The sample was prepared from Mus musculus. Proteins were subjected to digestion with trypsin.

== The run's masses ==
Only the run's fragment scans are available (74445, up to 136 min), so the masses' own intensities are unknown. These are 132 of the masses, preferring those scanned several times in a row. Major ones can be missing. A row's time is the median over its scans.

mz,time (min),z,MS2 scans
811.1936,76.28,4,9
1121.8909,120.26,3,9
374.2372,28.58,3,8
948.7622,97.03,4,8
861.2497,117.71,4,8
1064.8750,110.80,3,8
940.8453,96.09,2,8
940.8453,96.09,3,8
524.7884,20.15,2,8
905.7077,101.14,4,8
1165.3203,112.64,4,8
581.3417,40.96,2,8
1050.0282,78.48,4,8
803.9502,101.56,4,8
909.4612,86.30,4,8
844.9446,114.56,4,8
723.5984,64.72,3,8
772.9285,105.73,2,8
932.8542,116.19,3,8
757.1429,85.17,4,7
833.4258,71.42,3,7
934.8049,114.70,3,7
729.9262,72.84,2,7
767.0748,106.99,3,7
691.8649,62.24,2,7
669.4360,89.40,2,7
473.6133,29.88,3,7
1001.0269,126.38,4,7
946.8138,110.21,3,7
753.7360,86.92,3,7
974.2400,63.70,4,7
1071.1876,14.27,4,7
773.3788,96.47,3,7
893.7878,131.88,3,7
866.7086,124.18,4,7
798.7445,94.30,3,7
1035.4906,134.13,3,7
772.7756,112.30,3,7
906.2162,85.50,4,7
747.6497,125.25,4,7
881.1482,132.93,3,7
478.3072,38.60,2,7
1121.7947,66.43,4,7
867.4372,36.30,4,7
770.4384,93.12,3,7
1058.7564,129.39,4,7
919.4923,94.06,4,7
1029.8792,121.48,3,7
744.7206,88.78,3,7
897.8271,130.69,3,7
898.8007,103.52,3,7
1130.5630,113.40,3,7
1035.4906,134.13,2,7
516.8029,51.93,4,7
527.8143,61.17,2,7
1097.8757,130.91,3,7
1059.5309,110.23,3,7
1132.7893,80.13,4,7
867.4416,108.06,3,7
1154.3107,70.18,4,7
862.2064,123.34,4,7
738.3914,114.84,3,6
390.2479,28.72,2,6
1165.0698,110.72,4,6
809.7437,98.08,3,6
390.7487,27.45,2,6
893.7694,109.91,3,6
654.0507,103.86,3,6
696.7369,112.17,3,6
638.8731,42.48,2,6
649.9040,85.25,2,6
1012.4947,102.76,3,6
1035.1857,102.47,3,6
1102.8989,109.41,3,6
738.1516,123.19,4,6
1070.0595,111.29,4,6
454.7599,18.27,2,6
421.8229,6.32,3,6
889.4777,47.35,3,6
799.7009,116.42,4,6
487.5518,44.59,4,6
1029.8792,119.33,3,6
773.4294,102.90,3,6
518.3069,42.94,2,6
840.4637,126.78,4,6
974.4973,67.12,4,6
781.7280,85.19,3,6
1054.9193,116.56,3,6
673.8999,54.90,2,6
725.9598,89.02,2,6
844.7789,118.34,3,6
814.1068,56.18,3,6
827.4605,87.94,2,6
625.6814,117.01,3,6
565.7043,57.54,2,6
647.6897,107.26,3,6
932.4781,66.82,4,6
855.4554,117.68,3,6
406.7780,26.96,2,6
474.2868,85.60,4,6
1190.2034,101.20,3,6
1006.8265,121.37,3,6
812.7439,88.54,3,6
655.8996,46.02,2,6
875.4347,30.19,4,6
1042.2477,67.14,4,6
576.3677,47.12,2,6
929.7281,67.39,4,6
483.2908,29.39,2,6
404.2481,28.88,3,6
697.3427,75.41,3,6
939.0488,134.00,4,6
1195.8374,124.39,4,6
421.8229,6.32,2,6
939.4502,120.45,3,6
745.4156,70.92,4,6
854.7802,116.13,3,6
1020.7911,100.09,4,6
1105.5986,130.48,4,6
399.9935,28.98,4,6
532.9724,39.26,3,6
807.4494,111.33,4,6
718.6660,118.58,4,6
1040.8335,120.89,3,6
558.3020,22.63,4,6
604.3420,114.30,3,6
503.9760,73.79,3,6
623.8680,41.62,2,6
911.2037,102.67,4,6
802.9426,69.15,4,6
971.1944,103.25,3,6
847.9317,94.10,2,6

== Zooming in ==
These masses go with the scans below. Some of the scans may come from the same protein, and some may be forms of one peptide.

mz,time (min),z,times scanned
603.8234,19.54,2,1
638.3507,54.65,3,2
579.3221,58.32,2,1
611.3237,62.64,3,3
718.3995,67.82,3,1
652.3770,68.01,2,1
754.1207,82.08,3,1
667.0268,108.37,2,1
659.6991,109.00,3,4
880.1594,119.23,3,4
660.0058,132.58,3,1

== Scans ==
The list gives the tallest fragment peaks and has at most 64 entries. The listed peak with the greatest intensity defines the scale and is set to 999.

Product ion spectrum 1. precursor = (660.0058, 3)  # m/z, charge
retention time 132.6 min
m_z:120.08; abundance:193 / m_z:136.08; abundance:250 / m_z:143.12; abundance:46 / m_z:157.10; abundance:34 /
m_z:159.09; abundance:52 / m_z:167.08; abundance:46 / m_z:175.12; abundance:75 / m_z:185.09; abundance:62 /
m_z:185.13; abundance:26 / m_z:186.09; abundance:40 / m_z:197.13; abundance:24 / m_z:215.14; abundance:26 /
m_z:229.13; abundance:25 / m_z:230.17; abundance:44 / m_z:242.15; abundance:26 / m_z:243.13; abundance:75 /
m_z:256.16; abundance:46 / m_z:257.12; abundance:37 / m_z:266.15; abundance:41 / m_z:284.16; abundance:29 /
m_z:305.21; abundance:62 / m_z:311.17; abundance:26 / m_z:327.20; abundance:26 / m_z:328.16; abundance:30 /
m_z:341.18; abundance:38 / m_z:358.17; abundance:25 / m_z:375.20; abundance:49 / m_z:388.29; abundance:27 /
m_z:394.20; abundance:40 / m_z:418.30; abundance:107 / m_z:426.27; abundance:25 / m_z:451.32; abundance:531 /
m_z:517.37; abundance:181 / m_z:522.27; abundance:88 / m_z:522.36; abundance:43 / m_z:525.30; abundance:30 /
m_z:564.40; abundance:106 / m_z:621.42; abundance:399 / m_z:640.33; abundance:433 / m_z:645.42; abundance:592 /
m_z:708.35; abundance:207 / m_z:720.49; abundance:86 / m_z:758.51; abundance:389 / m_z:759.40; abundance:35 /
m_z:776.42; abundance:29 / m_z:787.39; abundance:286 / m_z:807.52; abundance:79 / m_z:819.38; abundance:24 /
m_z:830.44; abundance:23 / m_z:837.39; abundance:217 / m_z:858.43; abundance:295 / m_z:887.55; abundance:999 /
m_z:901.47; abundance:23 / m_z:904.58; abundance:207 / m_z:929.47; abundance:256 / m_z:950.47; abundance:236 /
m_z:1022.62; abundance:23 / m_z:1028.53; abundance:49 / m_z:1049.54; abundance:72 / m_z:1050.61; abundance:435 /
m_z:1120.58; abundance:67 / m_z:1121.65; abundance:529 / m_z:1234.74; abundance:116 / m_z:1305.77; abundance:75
Fragment matches:
b3: 640.33
b5: 858.43
b4: 787.39
b6: 929.47
imm Y: 136.08
y7: 950.47
y6: 837.39
y5: 708.35
imm F: 120.08
y4: 522.27
y1: 175.12
y8: 1049.54
y9: 1120.58
cleaved tag: 305.21
imm W: 159.09
b7: 1028.53
y3: 375.20
a4: 759.40
b2: 525.30
int(AAV): 242.15
y3-NH3: 358.17
y6-H2O: 819.38
a5: 830.44
a6: 901.47
Leading candidate: [TMTpro]-GYDFAAVLEWFAER - 99%
Protein: EH domain-containing protein 1 (Ehd1, Q9WVK4) (or a close relative)

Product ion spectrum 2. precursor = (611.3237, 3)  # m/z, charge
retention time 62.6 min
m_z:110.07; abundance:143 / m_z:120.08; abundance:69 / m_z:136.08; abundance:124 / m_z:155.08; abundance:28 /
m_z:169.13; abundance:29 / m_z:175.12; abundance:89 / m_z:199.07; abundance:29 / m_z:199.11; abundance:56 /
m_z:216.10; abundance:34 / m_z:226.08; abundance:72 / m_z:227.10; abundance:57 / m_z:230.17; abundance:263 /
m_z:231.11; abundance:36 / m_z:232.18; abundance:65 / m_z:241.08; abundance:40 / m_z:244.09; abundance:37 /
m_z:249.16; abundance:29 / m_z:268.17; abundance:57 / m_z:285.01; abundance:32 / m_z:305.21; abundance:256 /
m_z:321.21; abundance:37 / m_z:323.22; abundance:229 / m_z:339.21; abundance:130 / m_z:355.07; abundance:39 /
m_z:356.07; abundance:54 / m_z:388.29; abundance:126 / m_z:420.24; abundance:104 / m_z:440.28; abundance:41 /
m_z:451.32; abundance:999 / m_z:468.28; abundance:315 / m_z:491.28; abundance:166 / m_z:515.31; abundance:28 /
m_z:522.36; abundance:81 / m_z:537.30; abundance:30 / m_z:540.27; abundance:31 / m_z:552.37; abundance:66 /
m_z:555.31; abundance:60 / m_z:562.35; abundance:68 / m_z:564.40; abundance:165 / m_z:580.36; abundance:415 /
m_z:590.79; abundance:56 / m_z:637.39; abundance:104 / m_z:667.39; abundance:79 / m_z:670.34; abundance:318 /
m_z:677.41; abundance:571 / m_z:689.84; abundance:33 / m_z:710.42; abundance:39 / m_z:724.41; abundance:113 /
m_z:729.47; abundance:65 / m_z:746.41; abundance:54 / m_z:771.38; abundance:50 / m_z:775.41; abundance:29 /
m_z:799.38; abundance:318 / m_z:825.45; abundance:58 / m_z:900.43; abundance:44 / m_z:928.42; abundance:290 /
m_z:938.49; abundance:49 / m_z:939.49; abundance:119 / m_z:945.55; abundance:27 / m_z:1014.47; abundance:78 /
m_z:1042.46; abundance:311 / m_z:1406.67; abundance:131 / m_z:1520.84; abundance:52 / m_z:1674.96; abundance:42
Fragment matches:
y1: 451.32
y3: 677.41
y2: 580.36
b3: 670.34
b4: 799.38
b1: 468.28
b6: 1042.46
b5: 928.42
cleaved tag: 305.21
y3++: 339.21
imm Y: 136.08
a6: 1014.47
int(EN-H2O): 226.08
y2-H2O: 562.35
b2: 555.31
int(PE): 227.10
int(PE-CO): 199.11
a4: 771.38
a5: 900.43
a1: 440.28
int(EN): 244.09
int(EN-CO): 216.10
b2-H2O: 537.30
Leading candidate: [TMTpro]-YSDEENLPEK[TMTpro] - 99%
Protein: Allograft inflammatory factor 1-like (Aif1l, Q9EQX4)

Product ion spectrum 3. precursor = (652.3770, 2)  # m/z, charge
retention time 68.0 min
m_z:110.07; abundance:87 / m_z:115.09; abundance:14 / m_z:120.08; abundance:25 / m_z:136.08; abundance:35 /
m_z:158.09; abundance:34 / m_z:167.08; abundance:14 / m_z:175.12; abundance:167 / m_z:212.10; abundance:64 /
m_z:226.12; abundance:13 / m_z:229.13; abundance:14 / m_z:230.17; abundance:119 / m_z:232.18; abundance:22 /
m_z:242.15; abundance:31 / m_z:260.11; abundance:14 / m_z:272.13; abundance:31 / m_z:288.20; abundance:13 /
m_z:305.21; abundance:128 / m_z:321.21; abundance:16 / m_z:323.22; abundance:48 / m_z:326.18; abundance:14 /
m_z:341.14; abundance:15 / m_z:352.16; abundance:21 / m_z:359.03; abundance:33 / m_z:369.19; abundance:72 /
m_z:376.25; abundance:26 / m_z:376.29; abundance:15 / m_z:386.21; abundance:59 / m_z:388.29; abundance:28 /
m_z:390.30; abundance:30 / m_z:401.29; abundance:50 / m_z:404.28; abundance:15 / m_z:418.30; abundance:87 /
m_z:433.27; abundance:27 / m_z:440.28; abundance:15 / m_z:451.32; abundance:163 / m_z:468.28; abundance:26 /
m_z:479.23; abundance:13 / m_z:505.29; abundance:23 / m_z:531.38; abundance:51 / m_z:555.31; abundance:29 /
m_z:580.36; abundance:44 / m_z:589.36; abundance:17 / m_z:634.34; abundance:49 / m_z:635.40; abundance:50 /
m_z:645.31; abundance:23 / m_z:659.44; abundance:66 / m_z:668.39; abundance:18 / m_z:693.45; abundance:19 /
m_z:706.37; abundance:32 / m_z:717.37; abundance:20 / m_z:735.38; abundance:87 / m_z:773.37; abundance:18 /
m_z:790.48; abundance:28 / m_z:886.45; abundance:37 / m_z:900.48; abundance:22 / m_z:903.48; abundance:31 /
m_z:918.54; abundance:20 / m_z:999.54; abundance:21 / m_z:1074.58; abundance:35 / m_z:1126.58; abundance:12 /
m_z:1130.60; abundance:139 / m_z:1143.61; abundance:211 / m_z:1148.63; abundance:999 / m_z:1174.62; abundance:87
Fragment matches:
y1: 175.12
cleaved tag: 305.21
b1: 418.30
y3-NH3: 369.19
b3: 659.44
y3: 386.21
b2: 531.38
y7: 886.45
y1-NH3: 158.09
y2-NH3: 272.13
a1: 390.30
b4: 790.48
y5: 645.31
b5: 918.54
y6: 773.37
Leading candidate: [TMTpro]-LIQMQPNR - 99%
Protein: Testis-expressed protein 10 (Tex10, Q3URQ0)

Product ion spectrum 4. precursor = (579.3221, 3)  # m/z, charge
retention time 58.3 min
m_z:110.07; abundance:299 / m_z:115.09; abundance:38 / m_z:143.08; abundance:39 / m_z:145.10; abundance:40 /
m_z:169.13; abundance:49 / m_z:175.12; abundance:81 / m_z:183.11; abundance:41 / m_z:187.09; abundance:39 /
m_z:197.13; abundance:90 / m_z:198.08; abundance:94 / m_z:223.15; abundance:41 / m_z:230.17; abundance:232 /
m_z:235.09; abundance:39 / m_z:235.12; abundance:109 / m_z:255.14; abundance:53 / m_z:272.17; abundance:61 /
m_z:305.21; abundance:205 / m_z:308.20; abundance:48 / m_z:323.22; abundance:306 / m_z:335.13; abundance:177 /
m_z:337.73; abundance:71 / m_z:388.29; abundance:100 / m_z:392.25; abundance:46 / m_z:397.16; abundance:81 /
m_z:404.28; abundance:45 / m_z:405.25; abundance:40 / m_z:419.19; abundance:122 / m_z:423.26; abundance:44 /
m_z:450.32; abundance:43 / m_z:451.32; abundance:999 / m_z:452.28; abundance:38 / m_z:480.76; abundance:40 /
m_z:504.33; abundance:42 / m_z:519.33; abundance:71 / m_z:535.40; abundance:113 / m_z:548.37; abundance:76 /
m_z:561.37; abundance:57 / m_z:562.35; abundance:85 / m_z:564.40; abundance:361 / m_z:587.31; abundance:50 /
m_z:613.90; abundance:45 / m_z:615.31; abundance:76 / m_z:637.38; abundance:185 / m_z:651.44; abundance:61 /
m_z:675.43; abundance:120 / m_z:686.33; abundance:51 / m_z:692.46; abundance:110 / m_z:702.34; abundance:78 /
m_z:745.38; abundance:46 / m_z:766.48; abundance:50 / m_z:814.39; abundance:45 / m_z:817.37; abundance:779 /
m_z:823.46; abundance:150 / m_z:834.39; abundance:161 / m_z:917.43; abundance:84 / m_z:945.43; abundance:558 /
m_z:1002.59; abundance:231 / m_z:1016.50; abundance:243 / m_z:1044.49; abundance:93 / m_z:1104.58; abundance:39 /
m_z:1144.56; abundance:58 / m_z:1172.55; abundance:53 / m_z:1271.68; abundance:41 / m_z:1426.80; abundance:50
Fragment matches:
y1: 451.32
b7: 817.37
b8: 945.43
y2: 564.40
a9: 1016.50
cleaved tag: 305.21
b3: 419.19
y3-NH3: 675.43
y3: 692.46
b9: 1044.49
int(PV): 197.13
a8: 917.43
b6: 702.34
b5: 615.31
a10: 1144.56
b10: 1172.55
a5: 587.31
int(PV-CO): 169.13
a2: 235.09
Leading candidate: MMRPVSDQVQIK[TMTpro] - 99%
Protein: PAT complex subunit CCDC47 (Ccdc47, Q9D024)

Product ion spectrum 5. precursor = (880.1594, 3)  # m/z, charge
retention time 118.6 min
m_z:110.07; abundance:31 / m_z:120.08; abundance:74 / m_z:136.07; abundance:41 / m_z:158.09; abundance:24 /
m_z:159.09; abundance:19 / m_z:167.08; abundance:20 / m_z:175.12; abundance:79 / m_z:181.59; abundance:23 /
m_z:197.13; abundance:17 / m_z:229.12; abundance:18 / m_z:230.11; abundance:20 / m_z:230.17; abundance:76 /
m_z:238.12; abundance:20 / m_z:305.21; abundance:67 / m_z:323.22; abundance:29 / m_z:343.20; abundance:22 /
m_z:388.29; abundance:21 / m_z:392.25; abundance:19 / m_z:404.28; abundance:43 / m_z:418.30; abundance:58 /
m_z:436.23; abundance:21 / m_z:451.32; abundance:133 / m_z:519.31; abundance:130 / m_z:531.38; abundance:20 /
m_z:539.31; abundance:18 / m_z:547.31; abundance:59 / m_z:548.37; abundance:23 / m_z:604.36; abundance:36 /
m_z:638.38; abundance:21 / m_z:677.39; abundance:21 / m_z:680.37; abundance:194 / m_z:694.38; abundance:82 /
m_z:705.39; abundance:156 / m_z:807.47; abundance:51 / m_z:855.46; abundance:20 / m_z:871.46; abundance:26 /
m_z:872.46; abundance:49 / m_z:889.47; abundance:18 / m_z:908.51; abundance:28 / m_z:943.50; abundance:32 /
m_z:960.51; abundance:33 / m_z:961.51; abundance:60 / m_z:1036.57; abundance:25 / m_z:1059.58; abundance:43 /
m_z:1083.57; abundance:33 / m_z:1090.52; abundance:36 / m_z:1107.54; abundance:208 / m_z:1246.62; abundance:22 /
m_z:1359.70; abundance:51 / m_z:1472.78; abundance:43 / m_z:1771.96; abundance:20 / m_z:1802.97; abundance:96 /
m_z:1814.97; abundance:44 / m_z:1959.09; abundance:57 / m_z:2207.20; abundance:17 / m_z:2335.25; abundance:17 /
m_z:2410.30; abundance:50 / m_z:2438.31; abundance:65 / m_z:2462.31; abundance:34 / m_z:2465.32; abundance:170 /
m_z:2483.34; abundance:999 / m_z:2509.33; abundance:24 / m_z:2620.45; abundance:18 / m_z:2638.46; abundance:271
Fragment matches:
precursor: 2638.46
y11: 1107.54
y6: 680.37
b4: 694.38
y1: 175.12
imm F: 120.08
cleaved tag: 305.21
b3: 547.31
b16: 1959.09
b5: 807.47
y13-NH3: 1359.70
y17-NH3: 1814.97
y14-NH3: 1472.78
y11-NH3: 1090.52
b6: 908.51
b7: 1036.57
y1-NH3: 158.09
int(ITQ): 343.20
y12-NH3: 1246.62
Leading candidate: [TMTpro]-GANFITQILLRPGASDLTGSFR - 90%
Protein: Dolichol-phosphate mannosyltransferase subunit 1 (Dpm1, O70152)

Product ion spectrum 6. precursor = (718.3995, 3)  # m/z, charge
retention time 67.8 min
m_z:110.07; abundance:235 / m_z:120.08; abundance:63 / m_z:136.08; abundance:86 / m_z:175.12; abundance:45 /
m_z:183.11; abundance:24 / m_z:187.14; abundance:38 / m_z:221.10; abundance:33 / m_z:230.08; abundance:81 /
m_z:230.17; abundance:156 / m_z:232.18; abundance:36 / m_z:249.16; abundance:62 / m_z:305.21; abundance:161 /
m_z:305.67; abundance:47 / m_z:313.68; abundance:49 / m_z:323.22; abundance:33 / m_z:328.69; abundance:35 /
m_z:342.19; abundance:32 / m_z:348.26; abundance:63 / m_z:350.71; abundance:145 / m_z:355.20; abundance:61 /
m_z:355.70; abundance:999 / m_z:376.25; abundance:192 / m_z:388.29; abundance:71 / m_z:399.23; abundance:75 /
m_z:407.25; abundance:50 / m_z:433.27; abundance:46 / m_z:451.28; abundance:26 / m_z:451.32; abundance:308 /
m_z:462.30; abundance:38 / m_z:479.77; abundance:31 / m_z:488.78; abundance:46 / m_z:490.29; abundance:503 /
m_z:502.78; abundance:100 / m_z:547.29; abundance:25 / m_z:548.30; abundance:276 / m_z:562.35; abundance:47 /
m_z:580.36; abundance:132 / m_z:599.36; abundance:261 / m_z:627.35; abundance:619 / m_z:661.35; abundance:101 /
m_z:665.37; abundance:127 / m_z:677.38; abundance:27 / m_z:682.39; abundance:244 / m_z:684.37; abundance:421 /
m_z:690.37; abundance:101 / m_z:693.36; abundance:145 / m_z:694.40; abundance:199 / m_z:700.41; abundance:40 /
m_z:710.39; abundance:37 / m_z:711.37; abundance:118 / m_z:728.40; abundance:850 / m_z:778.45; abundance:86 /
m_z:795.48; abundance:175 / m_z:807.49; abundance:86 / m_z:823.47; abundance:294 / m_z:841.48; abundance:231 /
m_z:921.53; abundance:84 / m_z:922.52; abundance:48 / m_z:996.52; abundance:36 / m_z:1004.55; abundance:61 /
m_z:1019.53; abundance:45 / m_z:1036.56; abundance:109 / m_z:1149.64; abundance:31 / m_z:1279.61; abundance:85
Fragment matches:
b4-H2O++: 355.70
b4: 728.40
b3: 627.35
b2: 490.29
y1: 451.32
b5-H2O: 823.47
a3: 599.36
imm H: 110.07
b5: 841.48
y3: 694.40
b1: 376.25
cleaved tag: 305.21
y2: 580.36
b4-NH3: 711.37
y6: 1036.56
b6++: 502.78
imm Y: 136.08
y4: 807.49
y5: 921.53
int(N[Deamidated]N): 230.08
a1: 348.26
b6: 1004.55
b3-NH3++: 305.67
y2-H2O: 562.35
y6-NH3: 1019.53
a4: 700.41
a2: 462.30
b4-H2O: 710.39
y7: 1149.64
y3-NH3: 677.38
Leading candidate: [TMTpro]-ANHTIYIN[Deamidated]NLNEK[TMTpro] - 55% or [TMTpro]-ANHTIYINN[Deamidated]LNEK[TMTpro] - 45%
Positional isomers that this scan does not fully resolve.
Protein: U1 small nuclear ribonucleoprotein A (Snrpa, Q62189)

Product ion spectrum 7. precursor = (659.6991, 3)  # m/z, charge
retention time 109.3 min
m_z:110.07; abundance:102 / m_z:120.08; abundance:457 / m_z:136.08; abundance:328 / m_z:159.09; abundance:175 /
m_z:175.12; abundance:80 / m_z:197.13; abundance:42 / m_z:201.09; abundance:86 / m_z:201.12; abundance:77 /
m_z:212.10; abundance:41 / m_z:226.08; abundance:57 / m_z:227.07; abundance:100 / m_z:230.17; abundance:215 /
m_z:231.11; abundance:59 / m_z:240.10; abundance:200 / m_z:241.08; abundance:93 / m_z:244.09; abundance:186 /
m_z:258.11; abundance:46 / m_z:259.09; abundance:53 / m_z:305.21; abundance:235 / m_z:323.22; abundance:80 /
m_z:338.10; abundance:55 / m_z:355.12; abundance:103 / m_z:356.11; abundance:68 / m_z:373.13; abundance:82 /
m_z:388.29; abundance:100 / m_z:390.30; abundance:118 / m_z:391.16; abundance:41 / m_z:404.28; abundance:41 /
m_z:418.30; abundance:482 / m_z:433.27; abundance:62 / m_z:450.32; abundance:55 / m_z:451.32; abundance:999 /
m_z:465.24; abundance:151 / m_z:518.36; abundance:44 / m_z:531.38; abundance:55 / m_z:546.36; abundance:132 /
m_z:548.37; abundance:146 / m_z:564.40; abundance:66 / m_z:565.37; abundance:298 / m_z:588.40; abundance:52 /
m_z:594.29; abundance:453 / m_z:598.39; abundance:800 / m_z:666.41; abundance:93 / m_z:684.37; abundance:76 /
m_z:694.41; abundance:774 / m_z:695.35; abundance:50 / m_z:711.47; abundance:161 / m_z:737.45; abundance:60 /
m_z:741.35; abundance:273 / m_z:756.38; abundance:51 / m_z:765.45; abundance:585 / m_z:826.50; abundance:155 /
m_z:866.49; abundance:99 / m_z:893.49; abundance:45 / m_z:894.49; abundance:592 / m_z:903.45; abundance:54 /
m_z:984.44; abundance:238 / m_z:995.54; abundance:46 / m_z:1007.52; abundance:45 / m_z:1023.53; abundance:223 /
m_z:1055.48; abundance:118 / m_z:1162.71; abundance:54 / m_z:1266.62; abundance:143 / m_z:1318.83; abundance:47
Fragment matches:
y1: 451.32
y2: 598.39
b3: 694.41
b5: 894.49
b4: 765.45
b1: 418.30
imm F: 120.08
b2: 565.37
cleaved tag: 305.21
b6: 1023.53
int(EQ-H2O): 240.10
int(QD): 244.09
y3: 711.47
y4: 826.50
b8: 1266.62
a1: 390.30
int(EQD-H2O): 355.12
a5: 866.49
int(EE-H2O): 241.08
a3: 666.41
int(EA): 201.09
int(EQD): 373.13
a4: 737.45
int(EE): 259.09
int(EQ): 258.11
a6: 995.54
Leading candidate: [TMTpro]-LFEAEEQDLFK[TMTpro] - 99%
Protein: EH domain-containing protein 1 (Ehd1, Q9WVK4)

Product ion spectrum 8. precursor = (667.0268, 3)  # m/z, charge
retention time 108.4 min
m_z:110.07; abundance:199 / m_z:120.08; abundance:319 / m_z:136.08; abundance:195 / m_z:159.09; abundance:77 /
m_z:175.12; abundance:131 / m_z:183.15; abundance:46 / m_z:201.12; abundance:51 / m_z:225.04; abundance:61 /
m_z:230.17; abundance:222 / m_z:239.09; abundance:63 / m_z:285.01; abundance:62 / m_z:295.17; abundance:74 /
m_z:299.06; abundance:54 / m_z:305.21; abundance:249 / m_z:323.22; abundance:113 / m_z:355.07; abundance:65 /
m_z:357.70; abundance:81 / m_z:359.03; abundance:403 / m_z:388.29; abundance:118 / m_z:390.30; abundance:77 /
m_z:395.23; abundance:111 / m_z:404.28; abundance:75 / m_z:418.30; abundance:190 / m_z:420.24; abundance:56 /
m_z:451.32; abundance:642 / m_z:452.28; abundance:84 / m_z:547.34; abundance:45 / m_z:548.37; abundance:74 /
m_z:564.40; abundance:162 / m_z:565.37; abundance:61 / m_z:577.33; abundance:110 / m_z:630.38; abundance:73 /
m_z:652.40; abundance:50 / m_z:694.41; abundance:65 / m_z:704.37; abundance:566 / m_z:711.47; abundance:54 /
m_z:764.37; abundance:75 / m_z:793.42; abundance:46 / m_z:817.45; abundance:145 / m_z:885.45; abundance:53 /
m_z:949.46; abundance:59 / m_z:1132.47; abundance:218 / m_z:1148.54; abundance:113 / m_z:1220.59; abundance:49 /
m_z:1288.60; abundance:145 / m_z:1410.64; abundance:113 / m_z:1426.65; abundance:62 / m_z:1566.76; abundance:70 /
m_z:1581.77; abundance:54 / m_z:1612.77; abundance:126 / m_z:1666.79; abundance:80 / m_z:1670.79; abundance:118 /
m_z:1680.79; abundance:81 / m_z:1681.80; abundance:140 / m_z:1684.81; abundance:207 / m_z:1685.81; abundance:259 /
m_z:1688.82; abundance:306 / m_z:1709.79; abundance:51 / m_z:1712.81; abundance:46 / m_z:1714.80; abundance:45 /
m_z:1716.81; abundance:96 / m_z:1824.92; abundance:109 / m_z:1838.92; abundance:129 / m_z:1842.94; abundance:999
Relative to scan 7, the neutral mass is about 21.98 Da heavier. Recurring here: that scan's b1, b2, b3, y1 and y3. Moved by the same mass: scan 7's b8 to 1288.60.
Fragment matches:
y1: 451.32
imm F: 120.08
cleaved tag: 305.21
b1: 418.30
b8: 1288.60
a1: 390.30
b3: 694.41
b2: 565.37
y10: 1581.77
y3: 711.47
Leading candidate: [TMTpro]-LFEAEEQDLFK[TMTpro] with a sodium ion in place of a proton (+21.982 Da); the site is not settled - 85% or none of these - 15%
Protein: EH domain-containing protein 1 (Ehd1, Q9WVK4)

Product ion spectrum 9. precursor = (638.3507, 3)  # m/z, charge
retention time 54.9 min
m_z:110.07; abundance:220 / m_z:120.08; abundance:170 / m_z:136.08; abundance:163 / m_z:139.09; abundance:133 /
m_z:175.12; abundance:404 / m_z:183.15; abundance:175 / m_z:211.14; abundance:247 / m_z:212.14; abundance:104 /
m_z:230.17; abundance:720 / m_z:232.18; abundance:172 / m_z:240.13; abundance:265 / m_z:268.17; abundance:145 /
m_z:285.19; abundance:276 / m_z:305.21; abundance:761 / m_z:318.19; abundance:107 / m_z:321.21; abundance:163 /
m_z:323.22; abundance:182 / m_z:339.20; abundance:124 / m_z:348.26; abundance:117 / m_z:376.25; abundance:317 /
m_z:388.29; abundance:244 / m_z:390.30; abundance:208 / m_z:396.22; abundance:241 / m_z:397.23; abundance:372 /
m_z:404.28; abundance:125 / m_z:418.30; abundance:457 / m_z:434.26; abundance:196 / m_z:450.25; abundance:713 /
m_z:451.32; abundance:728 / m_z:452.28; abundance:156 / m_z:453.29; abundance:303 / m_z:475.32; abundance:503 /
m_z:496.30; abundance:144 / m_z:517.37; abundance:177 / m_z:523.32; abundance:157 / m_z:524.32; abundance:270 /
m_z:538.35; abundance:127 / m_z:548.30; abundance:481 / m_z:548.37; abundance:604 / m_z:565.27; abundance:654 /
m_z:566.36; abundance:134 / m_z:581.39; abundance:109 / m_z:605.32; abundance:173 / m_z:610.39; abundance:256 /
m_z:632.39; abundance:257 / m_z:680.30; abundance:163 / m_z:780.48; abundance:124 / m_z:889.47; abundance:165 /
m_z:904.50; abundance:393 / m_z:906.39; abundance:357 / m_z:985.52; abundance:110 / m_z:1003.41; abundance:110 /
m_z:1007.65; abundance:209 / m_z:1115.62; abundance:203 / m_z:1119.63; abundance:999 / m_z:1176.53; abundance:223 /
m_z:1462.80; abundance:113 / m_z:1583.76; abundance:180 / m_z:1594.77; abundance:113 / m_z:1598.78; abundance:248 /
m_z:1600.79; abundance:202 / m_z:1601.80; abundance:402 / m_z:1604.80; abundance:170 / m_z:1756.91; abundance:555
Fragment matches:
cleaved tag: 305.21
y3: 450.25
y4: 565.27
y1: 175.12
y7: 906.39
y10: 1176.53
b4: 1007.65
imm F: 120.08
y5: 680.30
y8-NH3: 1003.41
Leading candidate: [TMTpro]-K[TMTpro]GVNPEDDFQR - 99%
Protein: Probable rRNA-processing protein EBP2 (Ebna1bp2, Q9D903)

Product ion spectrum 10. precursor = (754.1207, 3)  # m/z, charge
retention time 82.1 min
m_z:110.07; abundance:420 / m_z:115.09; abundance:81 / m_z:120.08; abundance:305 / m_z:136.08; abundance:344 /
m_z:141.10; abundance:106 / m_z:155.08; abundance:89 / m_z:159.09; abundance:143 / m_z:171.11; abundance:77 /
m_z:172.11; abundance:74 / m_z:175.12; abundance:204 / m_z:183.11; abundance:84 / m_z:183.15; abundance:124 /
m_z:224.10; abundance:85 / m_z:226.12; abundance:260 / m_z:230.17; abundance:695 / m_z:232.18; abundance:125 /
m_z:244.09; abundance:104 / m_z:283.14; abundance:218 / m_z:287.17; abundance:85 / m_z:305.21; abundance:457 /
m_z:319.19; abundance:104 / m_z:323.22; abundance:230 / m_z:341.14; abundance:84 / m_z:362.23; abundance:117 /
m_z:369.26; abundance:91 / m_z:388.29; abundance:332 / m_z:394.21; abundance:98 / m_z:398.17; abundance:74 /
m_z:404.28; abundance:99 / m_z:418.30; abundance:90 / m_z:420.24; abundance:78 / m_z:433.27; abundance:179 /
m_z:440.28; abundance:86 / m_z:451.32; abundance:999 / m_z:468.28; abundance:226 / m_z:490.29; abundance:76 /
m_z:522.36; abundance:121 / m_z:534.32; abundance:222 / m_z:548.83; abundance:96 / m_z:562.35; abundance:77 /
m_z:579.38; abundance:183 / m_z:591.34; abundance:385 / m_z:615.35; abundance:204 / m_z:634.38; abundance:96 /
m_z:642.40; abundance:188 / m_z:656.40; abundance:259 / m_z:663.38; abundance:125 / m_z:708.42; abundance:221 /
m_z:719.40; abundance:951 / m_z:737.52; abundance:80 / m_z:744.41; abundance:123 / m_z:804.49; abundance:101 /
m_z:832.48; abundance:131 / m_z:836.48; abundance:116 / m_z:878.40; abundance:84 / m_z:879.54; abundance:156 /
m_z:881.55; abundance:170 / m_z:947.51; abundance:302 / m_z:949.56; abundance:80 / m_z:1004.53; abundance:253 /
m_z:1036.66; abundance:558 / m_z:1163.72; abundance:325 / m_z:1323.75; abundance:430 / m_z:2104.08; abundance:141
Fragment matches:
y1: 451.32
b4: 1036.66
cleaved tag: 305.21
imm F: 120.08
b6++: 656.40
y3: 708.42
y2: 579.38
b9-H2O++: 832.48
y4: 836.48
b1++: 369.26
b1: 737.52
y5: 949.56
y2-NH3: 562.35
Leading candidate: [TMTpro]-K[TMTpro]LADQFLQEQK[TMTpro] - 99%
Protein: Protein GOLM2 (Golm2, Q6P2L7)

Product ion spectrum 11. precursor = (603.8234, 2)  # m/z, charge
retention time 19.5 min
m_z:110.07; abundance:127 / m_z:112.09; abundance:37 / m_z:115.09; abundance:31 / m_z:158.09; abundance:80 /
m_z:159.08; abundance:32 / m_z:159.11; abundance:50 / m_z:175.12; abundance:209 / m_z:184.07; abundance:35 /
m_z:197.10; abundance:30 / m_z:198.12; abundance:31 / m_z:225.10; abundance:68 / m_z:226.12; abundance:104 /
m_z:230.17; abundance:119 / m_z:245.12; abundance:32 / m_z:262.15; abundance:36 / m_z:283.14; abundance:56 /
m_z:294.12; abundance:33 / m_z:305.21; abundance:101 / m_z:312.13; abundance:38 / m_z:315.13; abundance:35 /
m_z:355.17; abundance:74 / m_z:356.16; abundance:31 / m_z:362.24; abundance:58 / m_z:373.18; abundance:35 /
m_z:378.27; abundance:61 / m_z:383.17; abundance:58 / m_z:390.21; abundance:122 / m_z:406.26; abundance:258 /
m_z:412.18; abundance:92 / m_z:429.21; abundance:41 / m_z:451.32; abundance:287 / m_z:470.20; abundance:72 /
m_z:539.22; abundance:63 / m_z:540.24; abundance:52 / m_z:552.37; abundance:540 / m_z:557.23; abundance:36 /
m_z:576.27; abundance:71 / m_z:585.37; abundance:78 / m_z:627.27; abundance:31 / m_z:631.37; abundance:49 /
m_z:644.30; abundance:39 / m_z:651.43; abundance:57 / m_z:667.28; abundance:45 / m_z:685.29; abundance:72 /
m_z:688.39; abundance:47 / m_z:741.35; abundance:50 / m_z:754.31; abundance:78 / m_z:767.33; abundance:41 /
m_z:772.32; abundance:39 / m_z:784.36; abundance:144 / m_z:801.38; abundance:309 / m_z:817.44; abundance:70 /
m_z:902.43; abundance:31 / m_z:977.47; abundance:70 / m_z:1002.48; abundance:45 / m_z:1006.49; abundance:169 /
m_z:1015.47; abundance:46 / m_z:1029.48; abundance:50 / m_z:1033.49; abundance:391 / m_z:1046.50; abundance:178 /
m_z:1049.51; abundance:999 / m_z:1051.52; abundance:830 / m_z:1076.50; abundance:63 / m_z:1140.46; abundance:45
Fragment matches:
y7: 801.38
b1: 406.26
y1: 175.12
y7-NH3: 784.36
y3: 390.21
cleaved tag: 305.21
int(PQGE): 412.18
y1-NH3: 158.09
y5: 576.27
b5: 817.44
a1: 378.27
int(PQG): 283.14
int(PQGEQ): 540.24
b3: 631.37
b4: 688.39
imm R-NH3: 112.09
y2: 262.15
int(QGE): 315.13
y3-NH3: 373.18
y2-NH3: 245.12
int(PQGEQS): 627.27
Leading candidate: [TMTpro]-TPQGEQSR - 99%
Protein: Uncharacterized protein KIAA1755 homolog (Q8BWG4)

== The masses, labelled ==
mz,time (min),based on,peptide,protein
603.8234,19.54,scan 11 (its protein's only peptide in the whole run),[TMTpro]-TPQGEQSR,Uncharacterized protein KIAA1755 homolog (Q8BWG4) (rests on one peptide)
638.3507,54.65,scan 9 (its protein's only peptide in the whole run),[TMTpro]-K[TMTpro]GVNPEDDFQR,Ebna1bp2 (rests on one peptide)
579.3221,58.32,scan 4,MMRPVSDQVQIK[TMTpro],Ccdc47
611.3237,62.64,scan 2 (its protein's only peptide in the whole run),[TMTpro]-YSDEENLPEK[TMTpro],Aif1l (rests on one peptide)
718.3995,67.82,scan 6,[TMTpro]-ANHTIYIN[Deamidated]NLNEK[TMTpro] (site uncertain),Snrpa
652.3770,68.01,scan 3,[TMTpro]-LIQMQPNR,Tex10
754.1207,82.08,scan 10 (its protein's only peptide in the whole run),[TMTpro]-K[TMTpro]LADQFLQEQK[TMTpro],Golm2 (rests on one peptide)
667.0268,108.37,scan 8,"[TMTpro]-LFEAEEQDLFK[TMTpro] and a sodium ion in place of a proton (+21.982 Da), position not fixed by the fragments",Ehd1
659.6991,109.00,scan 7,[TMTpro]-LFEAEEQDLFK[TMTpro],Ehd1
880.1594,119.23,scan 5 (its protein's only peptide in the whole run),[TMTpro]-GANFITQILLRPGASDLTGSFR,Dpm1 (rests on one peptide)
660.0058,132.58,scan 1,[TMTpro]-GYDFAAVLEWFAER,Ehd1 (or a close relative)

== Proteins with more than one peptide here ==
- Scans 1, 7 and 8: 2 peptides of EH domain-containing protein 1 (Ehd1, Q9WVK4). These scans cover residues 168-181 and 270-280 of its 534 residues. 1 of the peptides could also come from a close relative.